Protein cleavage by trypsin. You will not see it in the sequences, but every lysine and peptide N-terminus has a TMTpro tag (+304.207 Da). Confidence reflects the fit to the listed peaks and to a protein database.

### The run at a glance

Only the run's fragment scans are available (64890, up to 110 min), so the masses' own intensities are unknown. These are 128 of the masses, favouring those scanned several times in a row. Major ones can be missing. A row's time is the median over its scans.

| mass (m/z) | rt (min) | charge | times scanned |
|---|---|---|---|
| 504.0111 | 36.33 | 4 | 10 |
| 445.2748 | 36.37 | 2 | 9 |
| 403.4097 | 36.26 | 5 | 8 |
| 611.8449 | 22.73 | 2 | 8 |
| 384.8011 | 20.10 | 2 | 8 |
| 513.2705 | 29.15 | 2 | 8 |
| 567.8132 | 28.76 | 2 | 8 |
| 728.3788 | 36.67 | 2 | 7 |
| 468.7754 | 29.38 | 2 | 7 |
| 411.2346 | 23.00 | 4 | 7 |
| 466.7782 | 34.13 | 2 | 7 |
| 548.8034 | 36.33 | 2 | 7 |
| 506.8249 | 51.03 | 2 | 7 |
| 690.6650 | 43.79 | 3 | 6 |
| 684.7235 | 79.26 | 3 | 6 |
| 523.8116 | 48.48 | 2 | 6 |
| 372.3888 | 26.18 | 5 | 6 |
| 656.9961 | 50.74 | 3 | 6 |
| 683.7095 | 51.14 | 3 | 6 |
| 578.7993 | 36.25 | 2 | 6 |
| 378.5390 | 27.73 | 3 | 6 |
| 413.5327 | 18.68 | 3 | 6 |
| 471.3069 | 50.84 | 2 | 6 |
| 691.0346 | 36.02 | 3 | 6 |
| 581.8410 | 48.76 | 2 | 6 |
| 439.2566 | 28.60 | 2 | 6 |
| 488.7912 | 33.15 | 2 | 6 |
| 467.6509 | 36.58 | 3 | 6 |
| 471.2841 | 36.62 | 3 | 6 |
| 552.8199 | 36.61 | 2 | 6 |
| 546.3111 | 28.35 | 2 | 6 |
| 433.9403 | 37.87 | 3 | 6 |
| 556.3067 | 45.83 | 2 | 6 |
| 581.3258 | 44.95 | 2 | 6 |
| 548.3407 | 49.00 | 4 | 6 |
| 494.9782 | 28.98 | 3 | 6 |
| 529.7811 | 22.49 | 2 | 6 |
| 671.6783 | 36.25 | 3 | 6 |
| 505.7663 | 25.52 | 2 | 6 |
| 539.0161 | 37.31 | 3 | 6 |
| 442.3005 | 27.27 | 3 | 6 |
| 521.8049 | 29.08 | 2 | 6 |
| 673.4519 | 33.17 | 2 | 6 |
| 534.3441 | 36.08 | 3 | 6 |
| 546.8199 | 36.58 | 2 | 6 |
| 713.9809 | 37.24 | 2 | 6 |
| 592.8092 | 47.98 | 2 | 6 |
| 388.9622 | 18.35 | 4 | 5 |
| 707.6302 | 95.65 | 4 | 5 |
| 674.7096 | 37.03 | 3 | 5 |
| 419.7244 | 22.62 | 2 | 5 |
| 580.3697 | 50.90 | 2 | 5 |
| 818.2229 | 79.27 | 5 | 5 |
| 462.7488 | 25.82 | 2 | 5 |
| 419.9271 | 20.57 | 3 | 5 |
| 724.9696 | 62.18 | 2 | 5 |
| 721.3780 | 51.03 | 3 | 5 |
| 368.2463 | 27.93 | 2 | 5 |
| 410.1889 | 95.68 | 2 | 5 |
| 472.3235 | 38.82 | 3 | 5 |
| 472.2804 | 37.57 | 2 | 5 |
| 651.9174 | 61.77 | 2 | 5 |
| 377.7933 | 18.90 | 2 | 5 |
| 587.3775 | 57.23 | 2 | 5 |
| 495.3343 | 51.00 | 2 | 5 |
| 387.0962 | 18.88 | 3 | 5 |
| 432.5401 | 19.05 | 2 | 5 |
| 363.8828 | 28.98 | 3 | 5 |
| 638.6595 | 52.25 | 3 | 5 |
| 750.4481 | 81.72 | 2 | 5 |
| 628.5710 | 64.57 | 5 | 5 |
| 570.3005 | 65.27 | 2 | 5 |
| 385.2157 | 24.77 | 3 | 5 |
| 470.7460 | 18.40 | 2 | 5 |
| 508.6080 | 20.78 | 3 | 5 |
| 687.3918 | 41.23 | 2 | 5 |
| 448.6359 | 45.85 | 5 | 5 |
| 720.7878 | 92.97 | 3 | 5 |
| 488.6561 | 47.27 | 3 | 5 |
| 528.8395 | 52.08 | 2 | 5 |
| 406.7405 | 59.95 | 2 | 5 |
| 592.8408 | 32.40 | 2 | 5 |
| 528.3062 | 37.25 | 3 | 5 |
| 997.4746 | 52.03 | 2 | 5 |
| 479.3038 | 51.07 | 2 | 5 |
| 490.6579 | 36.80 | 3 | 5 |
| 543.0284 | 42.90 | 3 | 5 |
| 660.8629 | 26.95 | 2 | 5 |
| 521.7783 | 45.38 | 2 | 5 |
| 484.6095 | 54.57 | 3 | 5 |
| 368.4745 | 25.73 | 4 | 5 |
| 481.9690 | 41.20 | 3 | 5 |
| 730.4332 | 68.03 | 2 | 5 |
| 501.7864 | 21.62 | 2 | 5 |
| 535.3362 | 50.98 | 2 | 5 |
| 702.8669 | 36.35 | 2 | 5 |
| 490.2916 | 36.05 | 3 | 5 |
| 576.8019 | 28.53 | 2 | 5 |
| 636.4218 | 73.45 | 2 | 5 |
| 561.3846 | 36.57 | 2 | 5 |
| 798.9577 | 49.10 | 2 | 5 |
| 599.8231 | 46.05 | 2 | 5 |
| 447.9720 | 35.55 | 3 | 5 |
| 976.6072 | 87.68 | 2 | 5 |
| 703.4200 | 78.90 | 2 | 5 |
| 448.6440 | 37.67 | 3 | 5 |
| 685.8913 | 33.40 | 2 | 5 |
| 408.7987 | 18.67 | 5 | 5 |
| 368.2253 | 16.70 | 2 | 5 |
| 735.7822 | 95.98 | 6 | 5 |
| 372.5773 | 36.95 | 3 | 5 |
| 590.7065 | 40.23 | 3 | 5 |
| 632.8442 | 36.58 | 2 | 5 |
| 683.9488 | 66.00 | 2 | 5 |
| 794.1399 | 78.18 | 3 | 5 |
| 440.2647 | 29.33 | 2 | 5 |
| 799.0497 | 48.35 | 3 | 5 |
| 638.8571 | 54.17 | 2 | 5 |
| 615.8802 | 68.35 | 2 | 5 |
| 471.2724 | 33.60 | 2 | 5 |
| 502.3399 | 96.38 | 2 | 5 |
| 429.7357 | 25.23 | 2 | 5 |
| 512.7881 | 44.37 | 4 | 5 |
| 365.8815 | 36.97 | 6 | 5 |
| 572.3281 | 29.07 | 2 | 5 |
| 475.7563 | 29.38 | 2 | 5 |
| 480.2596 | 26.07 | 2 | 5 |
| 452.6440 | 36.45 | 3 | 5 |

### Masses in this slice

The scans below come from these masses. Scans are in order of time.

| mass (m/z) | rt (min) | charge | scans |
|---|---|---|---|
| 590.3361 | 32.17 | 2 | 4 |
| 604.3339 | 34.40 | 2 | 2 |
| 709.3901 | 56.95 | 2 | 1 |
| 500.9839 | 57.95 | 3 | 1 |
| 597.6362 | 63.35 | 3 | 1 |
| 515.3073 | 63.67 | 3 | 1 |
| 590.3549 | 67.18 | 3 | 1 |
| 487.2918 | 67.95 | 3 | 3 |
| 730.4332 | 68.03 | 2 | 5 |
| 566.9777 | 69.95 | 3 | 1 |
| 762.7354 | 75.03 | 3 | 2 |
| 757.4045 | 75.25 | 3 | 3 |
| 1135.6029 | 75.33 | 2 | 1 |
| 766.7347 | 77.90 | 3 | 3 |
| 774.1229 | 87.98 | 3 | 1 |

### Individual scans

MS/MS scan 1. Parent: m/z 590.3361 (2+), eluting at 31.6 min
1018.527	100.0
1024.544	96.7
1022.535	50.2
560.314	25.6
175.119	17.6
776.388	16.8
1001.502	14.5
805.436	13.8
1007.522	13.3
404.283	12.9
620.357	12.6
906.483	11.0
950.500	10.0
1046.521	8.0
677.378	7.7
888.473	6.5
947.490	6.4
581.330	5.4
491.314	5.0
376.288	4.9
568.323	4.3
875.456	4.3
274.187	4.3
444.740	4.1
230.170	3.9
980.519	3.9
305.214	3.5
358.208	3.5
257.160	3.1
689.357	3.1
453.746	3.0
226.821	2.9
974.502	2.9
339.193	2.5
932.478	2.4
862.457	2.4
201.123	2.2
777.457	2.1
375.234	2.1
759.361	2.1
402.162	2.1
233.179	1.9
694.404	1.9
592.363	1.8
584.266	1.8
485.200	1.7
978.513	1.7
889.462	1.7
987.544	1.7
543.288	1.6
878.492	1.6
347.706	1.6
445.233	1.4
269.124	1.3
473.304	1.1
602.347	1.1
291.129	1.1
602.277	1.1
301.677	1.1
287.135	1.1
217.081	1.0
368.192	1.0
Proposed peptide: VSEGQTVR, probability 99%
What each peak is: 175.119 (y1); 257.160 (y2-17); 269.124 (int. GQT-18); 274.187 (y2); 287.135 (int. GQT); 305.214 (intact tag); 358.208 (y3-17); 375.234 (y3); 376.288 (a1); 402.162 (int. SEGQ); 404.283 (b1); 473.304 (b2-18); 491.314 (b2); 543.288 (y5-17); 560.314 (y5); 581.330 (p-18(2+)); 592.363 (a3); 602.347 (b3-18); 620.357 (b3); 677.378 (b4); 689.357 (y6); 759.361 (y7-17); 776.388 (y7); 805.436 (b5); 878.492 (a6); 888.473 (b6-18); 889.462 (b6-17); 906.483 (b6); 987.544 (b7-18)

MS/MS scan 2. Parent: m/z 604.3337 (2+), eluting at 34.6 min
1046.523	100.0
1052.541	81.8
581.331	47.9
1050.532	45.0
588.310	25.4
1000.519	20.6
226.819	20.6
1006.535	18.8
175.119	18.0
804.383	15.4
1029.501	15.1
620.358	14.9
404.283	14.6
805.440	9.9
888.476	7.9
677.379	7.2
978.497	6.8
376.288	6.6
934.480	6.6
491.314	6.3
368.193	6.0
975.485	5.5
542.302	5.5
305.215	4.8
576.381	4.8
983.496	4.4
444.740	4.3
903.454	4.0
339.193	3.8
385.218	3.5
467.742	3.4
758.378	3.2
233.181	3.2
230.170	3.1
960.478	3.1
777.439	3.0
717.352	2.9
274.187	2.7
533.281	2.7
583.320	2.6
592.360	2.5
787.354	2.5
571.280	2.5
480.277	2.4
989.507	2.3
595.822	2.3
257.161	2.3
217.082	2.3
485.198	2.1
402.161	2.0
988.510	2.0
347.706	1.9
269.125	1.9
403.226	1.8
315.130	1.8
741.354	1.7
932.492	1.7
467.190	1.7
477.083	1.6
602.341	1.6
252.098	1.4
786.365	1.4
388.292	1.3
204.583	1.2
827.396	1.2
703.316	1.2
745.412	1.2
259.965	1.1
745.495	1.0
Against scan 1, this peptide measures about 28.00 Da heavier. The peaks in common include scan 1's b1, b2, b3, b4, b5, y1 and y2. Shifted by that mass: that scan's b6 to 934.480, y3 to 403.226, y5 to 588.310, y6 to 717.352, y7 to 804.383.
Proposed peptide: VSEGQT[Formyl]VR, probability 90%
What each peak is: 175.119 (y1); 257.161 (y2-17); 274.187 (y2); 305.215 (intact tag); 315.130 (int. EGQ); 376.288 (a1); 385.218 (y3-18); 402.161 (int. SEGQ); 403.226 (y3); 404.283 (b1); 491.314 (b2); 571.280 (y5-17); 588.310 (y5); 592.360 (a3); 595.822 (p-17(2+)); 602.341 (b3-18); 620.358 (b3); 677.379 (b4); 717.352 (y6); 777.439 (a5); 787.354 (y7-17); 804.383 (y7); 805.440 (b5); 934.480 (b6)

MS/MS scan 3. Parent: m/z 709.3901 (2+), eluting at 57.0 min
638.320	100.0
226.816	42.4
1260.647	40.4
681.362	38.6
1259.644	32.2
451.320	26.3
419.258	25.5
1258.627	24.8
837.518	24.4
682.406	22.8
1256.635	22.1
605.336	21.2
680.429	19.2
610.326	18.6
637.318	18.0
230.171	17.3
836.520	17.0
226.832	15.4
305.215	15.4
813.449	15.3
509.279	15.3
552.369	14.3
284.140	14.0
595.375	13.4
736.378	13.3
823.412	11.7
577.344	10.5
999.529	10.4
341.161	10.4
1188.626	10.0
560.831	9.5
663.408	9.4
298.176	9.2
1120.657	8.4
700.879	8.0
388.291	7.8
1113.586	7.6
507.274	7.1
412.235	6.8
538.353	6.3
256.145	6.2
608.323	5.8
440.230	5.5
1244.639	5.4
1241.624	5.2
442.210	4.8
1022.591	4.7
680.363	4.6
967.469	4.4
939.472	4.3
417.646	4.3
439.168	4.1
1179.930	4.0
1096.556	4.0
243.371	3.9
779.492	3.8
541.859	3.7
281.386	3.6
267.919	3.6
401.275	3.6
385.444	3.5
Proposed peptide: NWMSGSK, probability 99%
What each peak is: 305.215 (intact tag); 419.258 (b1); 451.320 (y1); 538.353 (y2); 577.344 (a2); 595.375 (y3); 605.336 (b2); 682.406 (y4); 700.879 (p-17(2+)); 736.378 (b3); 813.449 (y5); 823.412 (b4); 939.472 (a6); 967.469 (b6); 999.529 (y6)

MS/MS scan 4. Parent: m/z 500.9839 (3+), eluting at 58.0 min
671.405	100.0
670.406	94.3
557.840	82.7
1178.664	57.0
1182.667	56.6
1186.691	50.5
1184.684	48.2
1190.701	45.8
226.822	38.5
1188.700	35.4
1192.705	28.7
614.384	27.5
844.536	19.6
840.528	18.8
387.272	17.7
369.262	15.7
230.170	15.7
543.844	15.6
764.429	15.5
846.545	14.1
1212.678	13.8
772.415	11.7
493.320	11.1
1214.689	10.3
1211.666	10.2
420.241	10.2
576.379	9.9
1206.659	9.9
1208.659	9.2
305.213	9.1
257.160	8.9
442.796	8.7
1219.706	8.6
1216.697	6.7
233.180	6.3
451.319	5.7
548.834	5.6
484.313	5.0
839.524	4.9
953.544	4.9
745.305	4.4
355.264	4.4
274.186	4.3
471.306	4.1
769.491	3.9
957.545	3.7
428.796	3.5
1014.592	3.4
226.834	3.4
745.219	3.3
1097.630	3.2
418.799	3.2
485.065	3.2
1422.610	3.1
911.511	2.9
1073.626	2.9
Proposed peptide: KFTEIVR, probability 95%
What each peak is: 257.160 (y2-17); 274.186 (y2); 305.213 (intact tag); 369.262 (b1(2+)); 387.272 (y3); 442.796 (b2(2+)); 484.313 (b3-18(2+)); 493.320 (b3(2+)); 548.834 (b4-18(2+)); 557.840 (b4(2+)); 614.384 (b5(2+)); 764.429 (y6)

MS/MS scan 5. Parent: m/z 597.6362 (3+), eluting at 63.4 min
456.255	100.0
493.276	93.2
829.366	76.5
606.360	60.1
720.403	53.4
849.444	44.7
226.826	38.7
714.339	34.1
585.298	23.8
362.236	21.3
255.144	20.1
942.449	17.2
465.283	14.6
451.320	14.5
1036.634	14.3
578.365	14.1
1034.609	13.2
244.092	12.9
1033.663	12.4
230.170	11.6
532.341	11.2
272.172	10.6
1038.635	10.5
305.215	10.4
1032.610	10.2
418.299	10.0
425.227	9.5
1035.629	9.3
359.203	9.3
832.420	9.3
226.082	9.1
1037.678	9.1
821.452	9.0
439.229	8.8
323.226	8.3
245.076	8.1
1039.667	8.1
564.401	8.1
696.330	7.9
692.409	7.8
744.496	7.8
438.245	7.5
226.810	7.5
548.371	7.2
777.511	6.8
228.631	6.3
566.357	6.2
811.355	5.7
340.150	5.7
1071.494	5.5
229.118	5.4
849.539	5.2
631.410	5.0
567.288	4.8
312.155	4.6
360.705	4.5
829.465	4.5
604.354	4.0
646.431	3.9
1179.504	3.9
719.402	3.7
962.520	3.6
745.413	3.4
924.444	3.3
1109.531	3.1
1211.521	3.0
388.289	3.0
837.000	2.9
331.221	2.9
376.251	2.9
Proposed peptide: GMLNELDEEPSPR, probability 99%
What each peak is: 226.082 (int. NE-18); 228.631 (y4(2+)); 229.118 (int. LD); 244.092 (int. NE); 245.076 (int. DE); 255.144 (y2-17); 272.172 (y2); 305.215 (intact tag); 359.203 (y3); 362.236 (b1); 438.245 (y4-18); 439.229 (y4-17); 456.255 (y4); 465.283 (a2); 493.276 (b2); 567.288 (y5-18); 578.365 (a3); 585.298 (y5); 606.360 (b3); 692.409 (a4); 696.330 (y6-18); 714.339 (y6); 720.403 (b4); 811.355 (y7-18); 821.452 (a5); 829.366 (y7); 832.420 (b5-17); 849.444 (b5); 924.444 (y8-18); 942.449 (y8); 962.520 (b6); 1071.494 (y9)

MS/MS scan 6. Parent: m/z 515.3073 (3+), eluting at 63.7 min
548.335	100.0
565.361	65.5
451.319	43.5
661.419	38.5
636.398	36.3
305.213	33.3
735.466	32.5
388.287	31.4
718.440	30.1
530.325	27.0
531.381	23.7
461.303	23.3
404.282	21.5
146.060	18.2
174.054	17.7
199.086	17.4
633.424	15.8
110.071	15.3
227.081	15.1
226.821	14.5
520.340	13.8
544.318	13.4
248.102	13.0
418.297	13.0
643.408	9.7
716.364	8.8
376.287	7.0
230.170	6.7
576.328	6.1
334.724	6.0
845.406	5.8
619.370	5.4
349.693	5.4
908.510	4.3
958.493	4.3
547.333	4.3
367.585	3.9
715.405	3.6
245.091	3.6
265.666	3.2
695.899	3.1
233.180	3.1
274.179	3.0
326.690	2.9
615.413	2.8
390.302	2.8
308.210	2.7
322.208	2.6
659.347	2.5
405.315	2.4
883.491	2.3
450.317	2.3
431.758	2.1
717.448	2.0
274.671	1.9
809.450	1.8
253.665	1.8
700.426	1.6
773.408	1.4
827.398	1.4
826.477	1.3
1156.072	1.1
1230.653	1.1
Proposed peptide: VGSLGW[Trp->Kynurenin]ANK, probability 90%
What each peak is: 248.102 (int. GW[Trp->Kynurenin]); 274.671 (y2-17(2+)); 305.213 (intact tag); 376.287 (a1); 404.282 (b1); 451.319 (y1); 461.303 (b2); 520.340 (a3); 530.325 (b3-18); 548.335 (b3); 565.361 (y2); 619.370 (y3-17); 633.424 (a4); 636.398 (y3); 643.408 (b4-18); 661.419 (b4); 700.426 (b5-18); 718.440 (b5); 809.450 (y4-17); 826.477 (y4); 883.491 (y5); 908.510 (b6)

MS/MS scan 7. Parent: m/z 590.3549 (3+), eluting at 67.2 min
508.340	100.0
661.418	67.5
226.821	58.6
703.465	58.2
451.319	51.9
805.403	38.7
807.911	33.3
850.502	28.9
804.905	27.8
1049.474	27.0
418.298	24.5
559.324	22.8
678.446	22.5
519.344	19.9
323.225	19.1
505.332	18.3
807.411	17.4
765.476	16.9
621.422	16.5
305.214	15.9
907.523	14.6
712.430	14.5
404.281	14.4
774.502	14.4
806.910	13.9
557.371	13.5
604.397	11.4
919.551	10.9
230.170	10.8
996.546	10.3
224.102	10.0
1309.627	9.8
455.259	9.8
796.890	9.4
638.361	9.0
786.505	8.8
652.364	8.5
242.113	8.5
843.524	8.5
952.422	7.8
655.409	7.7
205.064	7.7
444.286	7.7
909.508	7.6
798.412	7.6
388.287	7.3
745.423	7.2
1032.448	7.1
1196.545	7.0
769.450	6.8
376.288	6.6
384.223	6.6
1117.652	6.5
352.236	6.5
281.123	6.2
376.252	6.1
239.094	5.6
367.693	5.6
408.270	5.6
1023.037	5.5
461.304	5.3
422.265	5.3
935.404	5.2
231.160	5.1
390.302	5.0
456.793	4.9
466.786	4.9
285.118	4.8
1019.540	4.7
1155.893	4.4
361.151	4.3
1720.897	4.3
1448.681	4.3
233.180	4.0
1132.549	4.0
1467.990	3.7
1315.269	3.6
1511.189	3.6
Proposed peptide: ITAIM[Oxidation]GPSGIGK, probability 99%
What each peak is: 205.064 (int. M[Oxidation]G); 224.102 (int. GPS-18); 242.113 (int. GPS); 305.214 (intact tag); 390.302 (a1); 418.298 (b1); 451.319 (y1); 508.340 (y2); 519.344 (b2); 604.397 (y3-17); 621.422 (y3); 661.418 (y4-17); 678.446 (y4); 703.465 (b4); 765.476 (y5); 786.505 (b5-64); 843.524 (b6-64); 850.502 (b5); 907.523 (b6); 919.551 (y7)

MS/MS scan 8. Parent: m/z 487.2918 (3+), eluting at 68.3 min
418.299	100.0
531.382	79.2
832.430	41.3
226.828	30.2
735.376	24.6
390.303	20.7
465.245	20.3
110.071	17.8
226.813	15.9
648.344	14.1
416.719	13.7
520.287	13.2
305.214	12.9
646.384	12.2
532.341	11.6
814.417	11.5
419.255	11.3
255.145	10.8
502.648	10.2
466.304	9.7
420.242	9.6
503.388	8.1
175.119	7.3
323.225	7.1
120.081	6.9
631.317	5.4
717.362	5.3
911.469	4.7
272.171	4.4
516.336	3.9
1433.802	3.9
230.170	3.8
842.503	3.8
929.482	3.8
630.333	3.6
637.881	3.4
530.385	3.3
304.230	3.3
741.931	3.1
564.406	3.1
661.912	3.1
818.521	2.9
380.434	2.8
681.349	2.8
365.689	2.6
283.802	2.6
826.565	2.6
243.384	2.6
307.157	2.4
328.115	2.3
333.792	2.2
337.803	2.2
Proposed peptide: LIPPSQTFPR, probability 99%
What each peak is: 120.081 (F immonium); 175.119 (y1); 255.145 (y2-17); 272.171 (y2); 305.214 (intact tag); 390.303 (a1); 416.719 (y7(2+)); 418.299 (b1); 465.245 (y8(2+)); 503.388 (a2); 520.287 (y4); 531.382 (b2); 630.333 (y5-18); 631.317 (y5-17); 648.344 (y5); 717.362 (y6-18); 735.376 (y6); 814.417 (y7-18); 832.430 (y7); 911.469 (y8-18); 929.482 (y8)

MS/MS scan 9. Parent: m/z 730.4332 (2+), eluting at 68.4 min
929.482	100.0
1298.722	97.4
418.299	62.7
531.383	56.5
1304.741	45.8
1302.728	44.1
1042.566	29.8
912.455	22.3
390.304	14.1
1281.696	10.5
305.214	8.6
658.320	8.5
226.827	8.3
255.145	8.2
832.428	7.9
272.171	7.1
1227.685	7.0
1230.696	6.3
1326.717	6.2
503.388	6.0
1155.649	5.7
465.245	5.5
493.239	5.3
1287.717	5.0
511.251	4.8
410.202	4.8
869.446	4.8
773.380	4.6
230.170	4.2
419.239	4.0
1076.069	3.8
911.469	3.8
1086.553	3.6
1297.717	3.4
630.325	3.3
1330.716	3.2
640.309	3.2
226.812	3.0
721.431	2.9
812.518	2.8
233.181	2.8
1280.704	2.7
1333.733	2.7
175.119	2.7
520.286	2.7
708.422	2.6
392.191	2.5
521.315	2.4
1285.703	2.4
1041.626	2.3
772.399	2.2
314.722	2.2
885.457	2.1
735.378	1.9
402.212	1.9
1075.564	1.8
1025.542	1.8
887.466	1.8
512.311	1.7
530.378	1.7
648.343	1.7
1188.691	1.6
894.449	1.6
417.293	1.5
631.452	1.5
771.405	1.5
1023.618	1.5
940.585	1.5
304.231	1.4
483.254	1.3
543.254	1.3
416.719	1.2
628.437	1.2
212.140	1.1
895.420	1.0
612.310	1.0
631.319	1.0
The same neutral mass as scan 8, in a different charge state and at about the same time. Recurring here: scan 8's y2, y4, y5, y6, y7, y7(2+), y8 and y8(2+).
Proposed peptide: LIPPSQTFPR, probability 99%
What each peak is: 175.119 (y1); 255.145 (y2-17); 272.171 (y2); 305.214 (intact tag); 390.304 (a1); 402.212 (y3-17); 410.202 (int. PPSQ); 416.719 (y7(2+)); 418.299 (b1); 419.239 (y3); 465.245 (y8(2+)); 503.388 (a2); 511.251 (int. PPSQT); 520.286 (y4); 531.383 (b2); 628.437 (b3); 631.319 (y5-17); 648.343 (y5); 658.320 (int. PPSQTF); 721.431 (p-18(2+)); 735.378 (y6); 812.518 (b5); 832.428 (y7); 911.469 (y8-18); 912.455 (y8-17); 929.482 (y8); 940.585 (b6); 1023.618 (b7-18); 1025.542 (y9-17); 1041.626 (b7); 1042.566 (y9); 1188.691 (b8)

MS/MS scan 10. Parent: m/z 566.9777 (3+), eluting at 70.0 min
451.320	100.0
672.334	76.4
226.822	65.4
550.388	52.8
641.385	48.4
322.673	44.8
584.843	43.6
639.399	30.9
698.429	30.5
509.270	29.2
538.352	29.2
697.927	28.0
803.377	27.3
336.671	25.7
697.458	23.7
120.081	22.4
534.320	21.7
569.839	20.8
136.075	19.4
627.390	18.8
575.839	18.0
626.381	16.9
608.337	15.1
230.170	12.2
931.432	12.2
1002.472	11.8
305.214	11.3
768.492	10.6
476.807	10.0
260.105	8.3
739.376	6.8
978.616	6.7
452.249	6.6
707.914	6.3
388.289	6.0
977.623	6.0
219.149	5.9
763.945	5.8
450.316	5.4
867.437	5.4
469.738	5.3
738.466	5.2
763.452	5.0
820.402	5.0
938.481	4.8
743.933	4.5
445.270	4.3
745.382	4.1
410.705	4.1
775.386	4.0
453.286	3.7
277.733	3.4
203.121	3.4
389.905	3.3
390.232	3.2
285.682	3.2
Proposed peptide: M[Oxidation]GYMQAFVK, probability 99%
What each peak is: 120.081 (F immonium); 136.075 (Y immonium); 305.214 (intact tag); 445.270 (b2-64); 451.320 (y1); 452.249 (b1); 509.270 (b2); 550.388 (y2); 608.337 (b3-64); 672.334 (b3); 697.458 (y3); 739.376 (b4-64); 768.492 (y4); 803.377 (b4); 867.437 (b5-64); 931.432 (b5); 1002.472 (b6)

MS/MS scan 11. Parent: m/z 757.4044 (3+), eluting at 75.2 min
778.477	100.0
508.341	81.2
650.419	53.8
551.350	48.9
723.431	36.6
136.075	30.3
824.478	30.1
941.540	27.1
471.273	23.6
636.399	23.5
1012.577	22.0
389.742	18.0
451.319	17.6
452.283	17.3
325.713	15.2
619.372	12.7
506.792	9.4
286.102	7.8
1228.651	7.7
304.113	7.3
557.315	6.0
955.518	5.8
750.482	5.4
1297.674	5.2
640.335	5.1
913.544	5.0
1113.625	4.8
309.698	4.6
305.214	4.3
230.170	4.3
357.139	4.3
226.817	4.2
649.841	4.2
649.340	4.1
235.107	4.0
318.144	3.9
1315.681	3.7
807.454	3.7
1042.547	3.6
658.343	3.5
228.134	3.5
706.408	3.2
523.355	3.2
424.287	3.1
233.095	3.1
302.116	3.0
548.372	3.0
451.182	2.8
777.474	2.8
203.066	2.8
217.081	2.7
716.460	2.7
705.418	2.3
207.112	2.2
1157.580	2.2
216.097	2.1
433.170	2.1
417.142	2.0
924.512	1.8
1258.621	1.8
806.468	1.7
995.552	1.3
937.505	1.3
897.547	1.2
Proposed peptide: FVVQYATDSMTSQGK, probability 99%
What each peak is: 136.075 (Y immonium); 203.066 (int. DS); 207.112 (int. YA-28); 216.097 (int. SQ); 217.081 (int. TD); 228.134 (int. VQ); 233.095 (int. MT); 235.107 (int. YA); 286.102 (int. TDS-18); 304.113 (int. TDS); 305.214 (intact tag); 424.287 (a1); 451.182 (int. YATD); 451.319 (y1); 452.283 (b1); 508.341 (y2); 523.355 (a2); 551.350 (b2); 619.372 (y3-17); 636.399 (y3); 650.419 (b3); 705.418 (y4-18); 706.408 (y4-17); 723.431 (y4); 750.482 (a4); 778.477 (b4); 806.468 (y5-18); 807.454 (y5-17); 824.478 (y5); 913.544 (a5); 924.512 (b5-17); 937.505 (y6-18); 941.540 (b5); 955.518 (y6); 995.552 (b6-17); 1012.577 (b6); 1042.547 (y7); 1113.625 (b7); 1157.580 (y8); 1228.651 (b8); 1258.621 (y9); 1297.674 (b9-18); 1315.681 (b9)

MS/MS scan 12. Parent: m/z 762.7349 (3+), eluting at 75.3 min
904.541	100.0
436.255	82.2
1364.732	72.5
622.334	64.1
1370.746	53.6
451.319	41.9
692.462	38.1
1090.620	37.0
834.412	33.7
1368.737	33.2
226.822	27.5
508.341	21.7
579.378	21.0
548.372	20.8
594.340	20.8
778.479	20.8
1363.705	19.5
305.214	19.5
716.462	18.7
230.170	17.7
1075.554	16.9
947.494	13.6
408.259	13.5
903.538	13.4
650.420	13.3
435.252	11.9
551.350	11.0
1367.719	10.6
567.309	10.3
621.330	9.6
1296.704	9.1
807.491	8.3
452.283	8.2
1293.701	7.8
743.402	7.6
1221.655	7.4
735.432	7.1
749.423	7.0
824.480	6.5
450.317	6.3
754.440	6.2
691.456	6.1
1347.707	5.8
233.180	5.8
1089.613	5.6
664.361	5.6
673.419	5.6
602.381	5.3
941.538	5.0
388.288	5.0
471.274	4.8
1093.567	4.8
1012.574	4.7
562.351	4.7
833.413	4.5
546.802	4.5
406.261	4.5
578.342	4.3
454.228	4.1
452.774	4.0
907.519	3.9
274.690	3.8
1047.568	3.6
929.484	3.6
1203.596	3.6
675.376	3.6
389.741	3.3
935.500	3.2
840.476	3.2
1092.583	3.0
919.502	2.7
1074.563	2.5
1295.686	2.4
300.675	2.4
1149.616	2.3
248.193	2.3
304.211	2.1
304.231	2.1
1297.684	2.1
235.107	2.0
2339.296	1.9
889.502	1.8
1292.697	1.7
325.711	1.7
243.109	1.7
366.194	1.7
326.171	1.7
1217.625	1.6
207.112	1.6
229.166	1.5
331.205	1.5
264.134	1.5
Against scan 11, the neutral mass is about 15.99 Da heavier. Recurring here: that scan's b2, b3, b4, b5, b6, y1, y2 and y5.
Proposed peptide: FVVQYATDSM[Oxidation]TSQGK, probability 90%
What each peak is: 305.214 (intact tag); 451.319 (y1); 452.283 (b1); 508.341 (y2); 551.350 (b2); 650.420 (b3); 778.479 (b4); 824.480 (y5); 907.519 (y6-64); 941.538 (b5); 1012.574 (b6); 1297.684 (b9-18)
Probable co-eluting peptide: MWPDLQK/2 at m/z 763.44, with 579.378 (y2); 622.334 (b2); 692.462 (y3); 807.491 (y4); 834.412 (b4); 904.541 (y5); 947.494 (b5); 1075.554 (b6); 1090.620 (y6)

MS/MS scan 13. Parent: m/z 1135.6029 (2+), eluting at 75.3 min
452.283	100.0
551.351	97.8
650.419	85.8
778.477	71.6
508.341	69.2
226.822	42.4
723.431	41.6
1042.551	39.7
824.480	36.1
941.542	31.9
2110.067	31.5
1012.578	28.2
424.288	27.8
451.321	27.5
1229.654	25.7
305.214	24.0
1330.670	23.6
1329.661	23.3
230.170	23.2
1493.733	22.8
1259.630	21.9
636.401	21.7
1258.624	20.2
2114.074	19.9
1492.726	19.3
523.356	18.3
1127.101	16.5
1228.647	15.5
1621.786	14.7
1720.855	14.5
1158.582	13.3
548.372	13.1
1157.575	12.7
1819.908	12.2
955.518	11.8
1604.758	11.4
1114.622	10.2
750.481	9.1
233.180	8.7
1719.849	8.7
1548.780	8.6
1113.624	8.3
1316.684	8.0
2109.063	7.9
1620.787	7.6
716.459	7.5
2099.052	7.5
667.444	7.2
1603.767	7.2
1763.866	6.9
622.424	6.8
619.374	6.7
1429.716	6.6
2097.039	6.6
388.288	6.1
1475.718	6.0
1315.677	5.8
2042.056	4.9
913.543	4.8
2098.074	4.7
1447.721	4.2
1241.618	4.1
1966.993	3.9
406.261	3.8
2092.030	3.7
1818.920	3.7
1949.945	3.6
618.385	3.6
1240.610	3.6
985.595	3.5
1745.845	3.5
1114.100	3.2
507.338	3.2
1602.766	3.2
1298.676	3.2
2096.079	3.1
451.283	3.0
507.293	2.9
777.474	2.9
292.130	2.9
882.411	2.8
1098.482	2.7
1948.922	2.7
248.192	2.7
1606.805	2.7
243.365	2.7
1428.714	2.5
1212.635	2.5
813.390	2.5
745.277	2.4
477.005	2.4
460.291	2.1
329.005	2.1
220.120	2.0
The same neutral mass as scan 11, at another charge and at about the same time. Recurring here: scan 11's y2, y3, y4, y5, y6, y7, y8 and y9.
Proposed peptide: FVVQYATDSMTSQGK, probability 99%
What each peak is: 292.130 (int. QY); 305.214 (intact tag); 424.288 (a1); 451.321 (y1); 452.283 (b1); 508.341 (y2); 523.356 (a2); 551.351 (b2); 618.385 (y3-18); 619.374 (y3-17); 622.424 (a3); 636.401 (y3); 650.419 (b3); 723.431 (y4); 750.481 (a4); 778.477 (b4); 824.480 (y5); 913.543 (a5); 941.542 (b5); 955.518 (y6); 1012.578 (b6); 1042.551 (y7); 1113.624 (b7); 1114.622 (b7 M+1); 1157.575 (y8); 1158.582 (y8 M+1); 1228.647 (b8); 1240.610 (y9-18); 1241.618 (y9-18 M+1); 1258.624 (y9); 1259.630 (y9 M+1); 1315.677 (b9); 1316.684 (b9 M+1); 1329.661 (y10); 1330.670 (y10 M+1); 1428.714 (b10-18); 1492.726 (y11); 1493.733 (y11 M+1); 1602.766 (y12-18); 1603.767 (y12-17); 1604.758 (y12-17 M+1); 1620.787 (y12); 1621.786 (y12 M+1); 1719.849 (y13); 1720.855 (y13 M+1); 1745.845 (b13-17); 1818.920 (y14)

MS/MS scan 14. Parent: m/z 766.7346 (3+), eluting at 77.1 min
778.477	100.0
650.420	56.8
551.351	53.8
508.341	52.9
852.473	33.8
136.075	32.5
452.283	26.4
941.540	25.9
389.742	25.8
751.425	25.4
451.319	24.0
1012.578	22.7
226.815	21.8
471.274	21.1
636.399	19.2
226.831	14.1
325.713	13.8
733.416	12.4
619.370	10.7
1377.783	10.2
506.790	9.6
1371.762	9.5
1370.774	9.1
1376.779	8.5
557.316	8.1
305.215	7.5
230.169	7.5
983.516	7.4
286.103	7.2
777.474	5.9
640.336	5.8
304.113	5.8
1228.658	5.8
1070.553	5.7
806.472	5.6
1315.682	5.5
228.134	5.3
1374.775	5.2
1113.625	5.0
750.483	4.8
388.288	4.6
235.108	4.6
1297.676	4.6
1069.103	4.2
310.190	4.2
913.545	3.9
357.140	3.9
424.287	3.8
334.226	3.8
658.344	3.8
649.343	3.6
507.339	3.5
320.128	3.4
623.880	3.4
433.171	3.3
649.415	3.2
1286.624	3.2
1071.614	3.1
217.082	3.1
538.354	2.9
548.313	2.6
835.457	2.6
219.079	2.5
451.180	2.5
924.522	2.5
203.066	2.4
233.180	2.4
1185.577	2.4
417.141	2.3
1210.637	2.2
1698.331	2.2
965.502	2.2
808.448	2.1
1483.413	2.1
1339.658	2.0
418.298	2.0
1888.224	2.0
Relative to scan 11, the neutral mass is about 27.99 Da heavier. Shared peaks include that scan's b5, b6, b7, b8, b9, y1, y2 and y3. Shifted by that mass: that scan's y4 to 751.425, y5 to 852.473, y6 to 983.516, y7 to 1070.553, y8 to 1185.577.
Proposed peptide: FVVQYATDSMTS[Formyl]QGK, probability 90%
What each peak is: 136.075 (Y immonium); 203.066 (int. DS); 217.082 (int. TD); 219.079 (int. SM); 228.134 (int. VQ); 235.108 (int. YA); 286.103 (int. TDS-18); 304.113 (int. TDS); 305.215 (intact tag); 310.190 (y3-17(2+)); 320.128 (int. SMT); 424.287 (a1); 451.180 (int. YATD); 451.319 (y1); 452.283 (b1); 508.341 (y2); 551.351 (b2); 619.370 (y3-17); 636.399 (y3); 650.420 (b3); 733.416 (y4-18); 750.483 (a4); 751.425 (y4); 778.477 (b4); 852.473 (y5); 913.545 (a5); 924.522 (b5-17); 941.540 (b5); 965.502 (y6-18); 983.516 (y6); 1012.578 (b6); 1070.553 (y7); 1113.625 (b7); 1185.577 (y8); 1210.637 (b8-18); 1228.658 (b8); 1286.624 (y9); 1297.676 (b9-18); 1315.682 (b9); 1339.658 (y10-18)

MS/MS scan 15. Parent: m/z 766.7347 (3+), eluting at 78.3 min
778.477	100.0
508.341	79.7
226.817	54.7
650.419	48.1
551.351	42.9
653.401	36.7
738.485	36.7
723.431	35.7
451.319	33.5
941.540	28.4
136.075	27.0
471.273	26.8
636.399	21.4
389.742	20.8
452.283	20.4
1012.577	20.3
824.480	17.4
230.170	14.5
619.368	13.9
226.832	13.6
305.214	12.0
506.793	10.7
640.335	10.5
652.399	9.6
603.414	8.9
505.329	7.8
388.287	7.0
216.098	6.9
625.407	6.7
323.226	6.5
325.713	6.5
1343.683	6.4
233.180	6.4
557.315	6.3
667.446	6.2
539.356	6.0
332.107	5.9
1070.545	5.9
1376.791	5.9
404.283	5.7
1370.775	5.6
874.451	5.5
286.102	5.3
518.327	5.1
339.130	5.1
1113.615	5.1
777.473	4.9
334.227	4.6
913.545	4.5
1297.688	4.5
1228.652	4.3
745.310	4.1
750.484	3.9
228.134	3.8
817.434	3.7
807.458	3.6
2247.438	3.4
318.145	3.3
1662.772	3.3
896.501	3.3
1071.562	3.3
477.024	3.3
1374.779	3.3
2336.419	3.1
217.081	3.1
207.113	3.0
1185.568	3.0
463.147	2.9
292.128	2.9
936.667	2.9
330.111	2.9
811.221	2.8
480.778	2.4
Same precursor as scan 14. A modification may sit on another residue here, which would move the fragments between the two sites. Shared peaks include scan 14's b6, b7, b8, y1, y2, y3, y7 and y8.
Proposed peptide: FVVQYATDS[Formyl]MTSQGK, probability 90%
What each peak is: 136.075 (Y immonium); 216.098 (int. SQ); 217.081 (int. TD); 228.134 (int. VQ); 292.128 (int. QY); 305.214 (intact tag); 332.107 (int. TDS[Formyl]); 451.319 (y1); 452.283 (b1); 463.147 (int. TDS[Formyl]M); 508.341 (y2); 551.351 (b2); 619.368 (y3-17); 636.399 (y3); 650.419 (b3); 723.431 (y4); 750.484 (a4); 778.477 (b4); 807.458 (y5-17); 824.480 (y5); 913.545 (a5); 941.540 (b5); 1012.577 (b6); 1070.545 (y7); 1113.615 (b7); 1185.568 (y8); 1228.652 (b8); 1343.683 (b9)

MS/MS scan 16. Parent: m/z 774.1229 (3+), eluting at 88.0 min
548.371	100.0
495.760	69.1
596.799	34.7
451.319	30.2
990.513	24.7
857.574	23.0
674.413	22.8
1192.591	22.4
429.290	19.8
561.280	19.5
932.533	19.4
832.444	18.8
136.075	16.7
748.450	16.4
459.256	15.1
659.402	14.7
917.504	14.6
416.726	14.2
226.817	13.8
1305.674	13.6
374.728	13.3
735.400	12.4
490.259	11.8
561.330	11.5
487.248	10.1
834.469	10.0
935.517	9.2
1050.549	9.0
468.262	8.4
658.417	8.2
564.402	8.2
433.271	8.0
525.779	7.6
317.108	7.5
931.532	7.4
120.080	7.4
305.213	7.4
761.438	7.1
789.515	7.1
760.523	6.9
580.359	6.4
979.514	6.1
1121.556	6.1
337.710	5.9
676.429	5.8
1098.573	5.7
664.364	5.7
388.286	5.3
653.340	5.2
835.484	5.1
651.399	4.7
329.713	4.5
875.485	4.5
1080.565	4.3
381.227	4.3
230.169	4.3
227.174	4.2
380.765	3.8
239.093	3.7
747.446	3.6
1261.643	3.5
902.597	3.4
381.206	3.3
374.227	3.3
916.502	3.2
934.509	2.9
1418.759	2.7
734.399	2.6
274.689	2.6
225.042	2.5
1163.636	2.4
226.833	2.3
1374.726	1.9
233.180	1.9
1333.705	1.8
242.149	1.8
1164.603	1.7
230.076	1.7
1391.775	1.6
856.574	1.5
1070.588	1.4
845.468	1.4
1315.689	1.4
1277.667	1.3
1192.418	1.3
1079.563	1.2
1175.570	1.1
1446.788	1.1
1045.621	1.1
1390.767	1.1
Proposed peptide: QQLSNDMALILLQPK, probability 99%
What each peak is: 274.689 (y2(2+)); 305.213 (intact tag); 317.108 (int. SND); 433.271 (b1); 451.319 (y1); 548.371 (y2); 561.330 (b2); 658.417 (y3-18); 659.402 (y3-17); 674.413 (b3); 676.429 (y3); 761.438 (b4); 789.515 (y4); 875.485 (b5); 902.597 (y5); 990.513 (b6); 1121.556 (b7); 1164.603 (a8); 1175.570 (b8-17); 1192.591 (b8); 1305.674 (b9); 1390.767 (a10); 1391.775 (a10 M+1); 1418.759 (b10)
Probable co-eluting peptide: NQVDAFALTSLPPVIK/3 at m/z 774.46, with 564.402 (y2); 760.523 (y4); 832.444 (b5); 857.574 (y5); 979.514 (b6); 1050.549 (b7); 1163.636 (b8)

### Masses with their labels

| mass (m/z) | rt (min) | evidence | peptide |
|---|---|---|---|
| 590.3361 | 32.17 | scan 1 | VSEGQTVR |
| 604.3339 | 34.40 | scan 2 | VSEGQT[Formyl]VR |
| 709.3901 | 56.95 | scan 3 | NWMSGSK |
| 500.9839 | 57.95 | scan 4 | KFTEIVR |
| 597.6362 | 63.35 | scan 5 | GMLNELDEEPSPR |
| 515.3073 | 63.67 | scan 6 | VGSLGW[Trp->Kynurenin]ANK |
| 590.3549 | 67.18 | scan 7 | ITAIM[Oxidation]GPSGIGK |
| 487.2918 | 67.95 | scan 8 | LIPPSQTFPR |
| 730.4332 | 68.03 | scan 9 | LIPPSQTFPR |
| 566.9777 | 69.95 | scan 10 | M[Oxidation]GYMQAFVK |
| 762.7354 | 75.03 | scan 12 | FVVQYATDSM[Oxidation]TSQGK |
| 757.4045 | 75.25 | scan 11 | FVVQYATDSMTSQGK |
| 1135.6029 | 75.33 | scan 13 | FVVQYATDSMTSQGK |
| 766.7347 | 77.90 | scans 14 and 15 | FVVQYATDSMTS[Formyl]QGK |
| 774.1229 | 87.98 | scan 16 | QQLSNDMALILLQPK |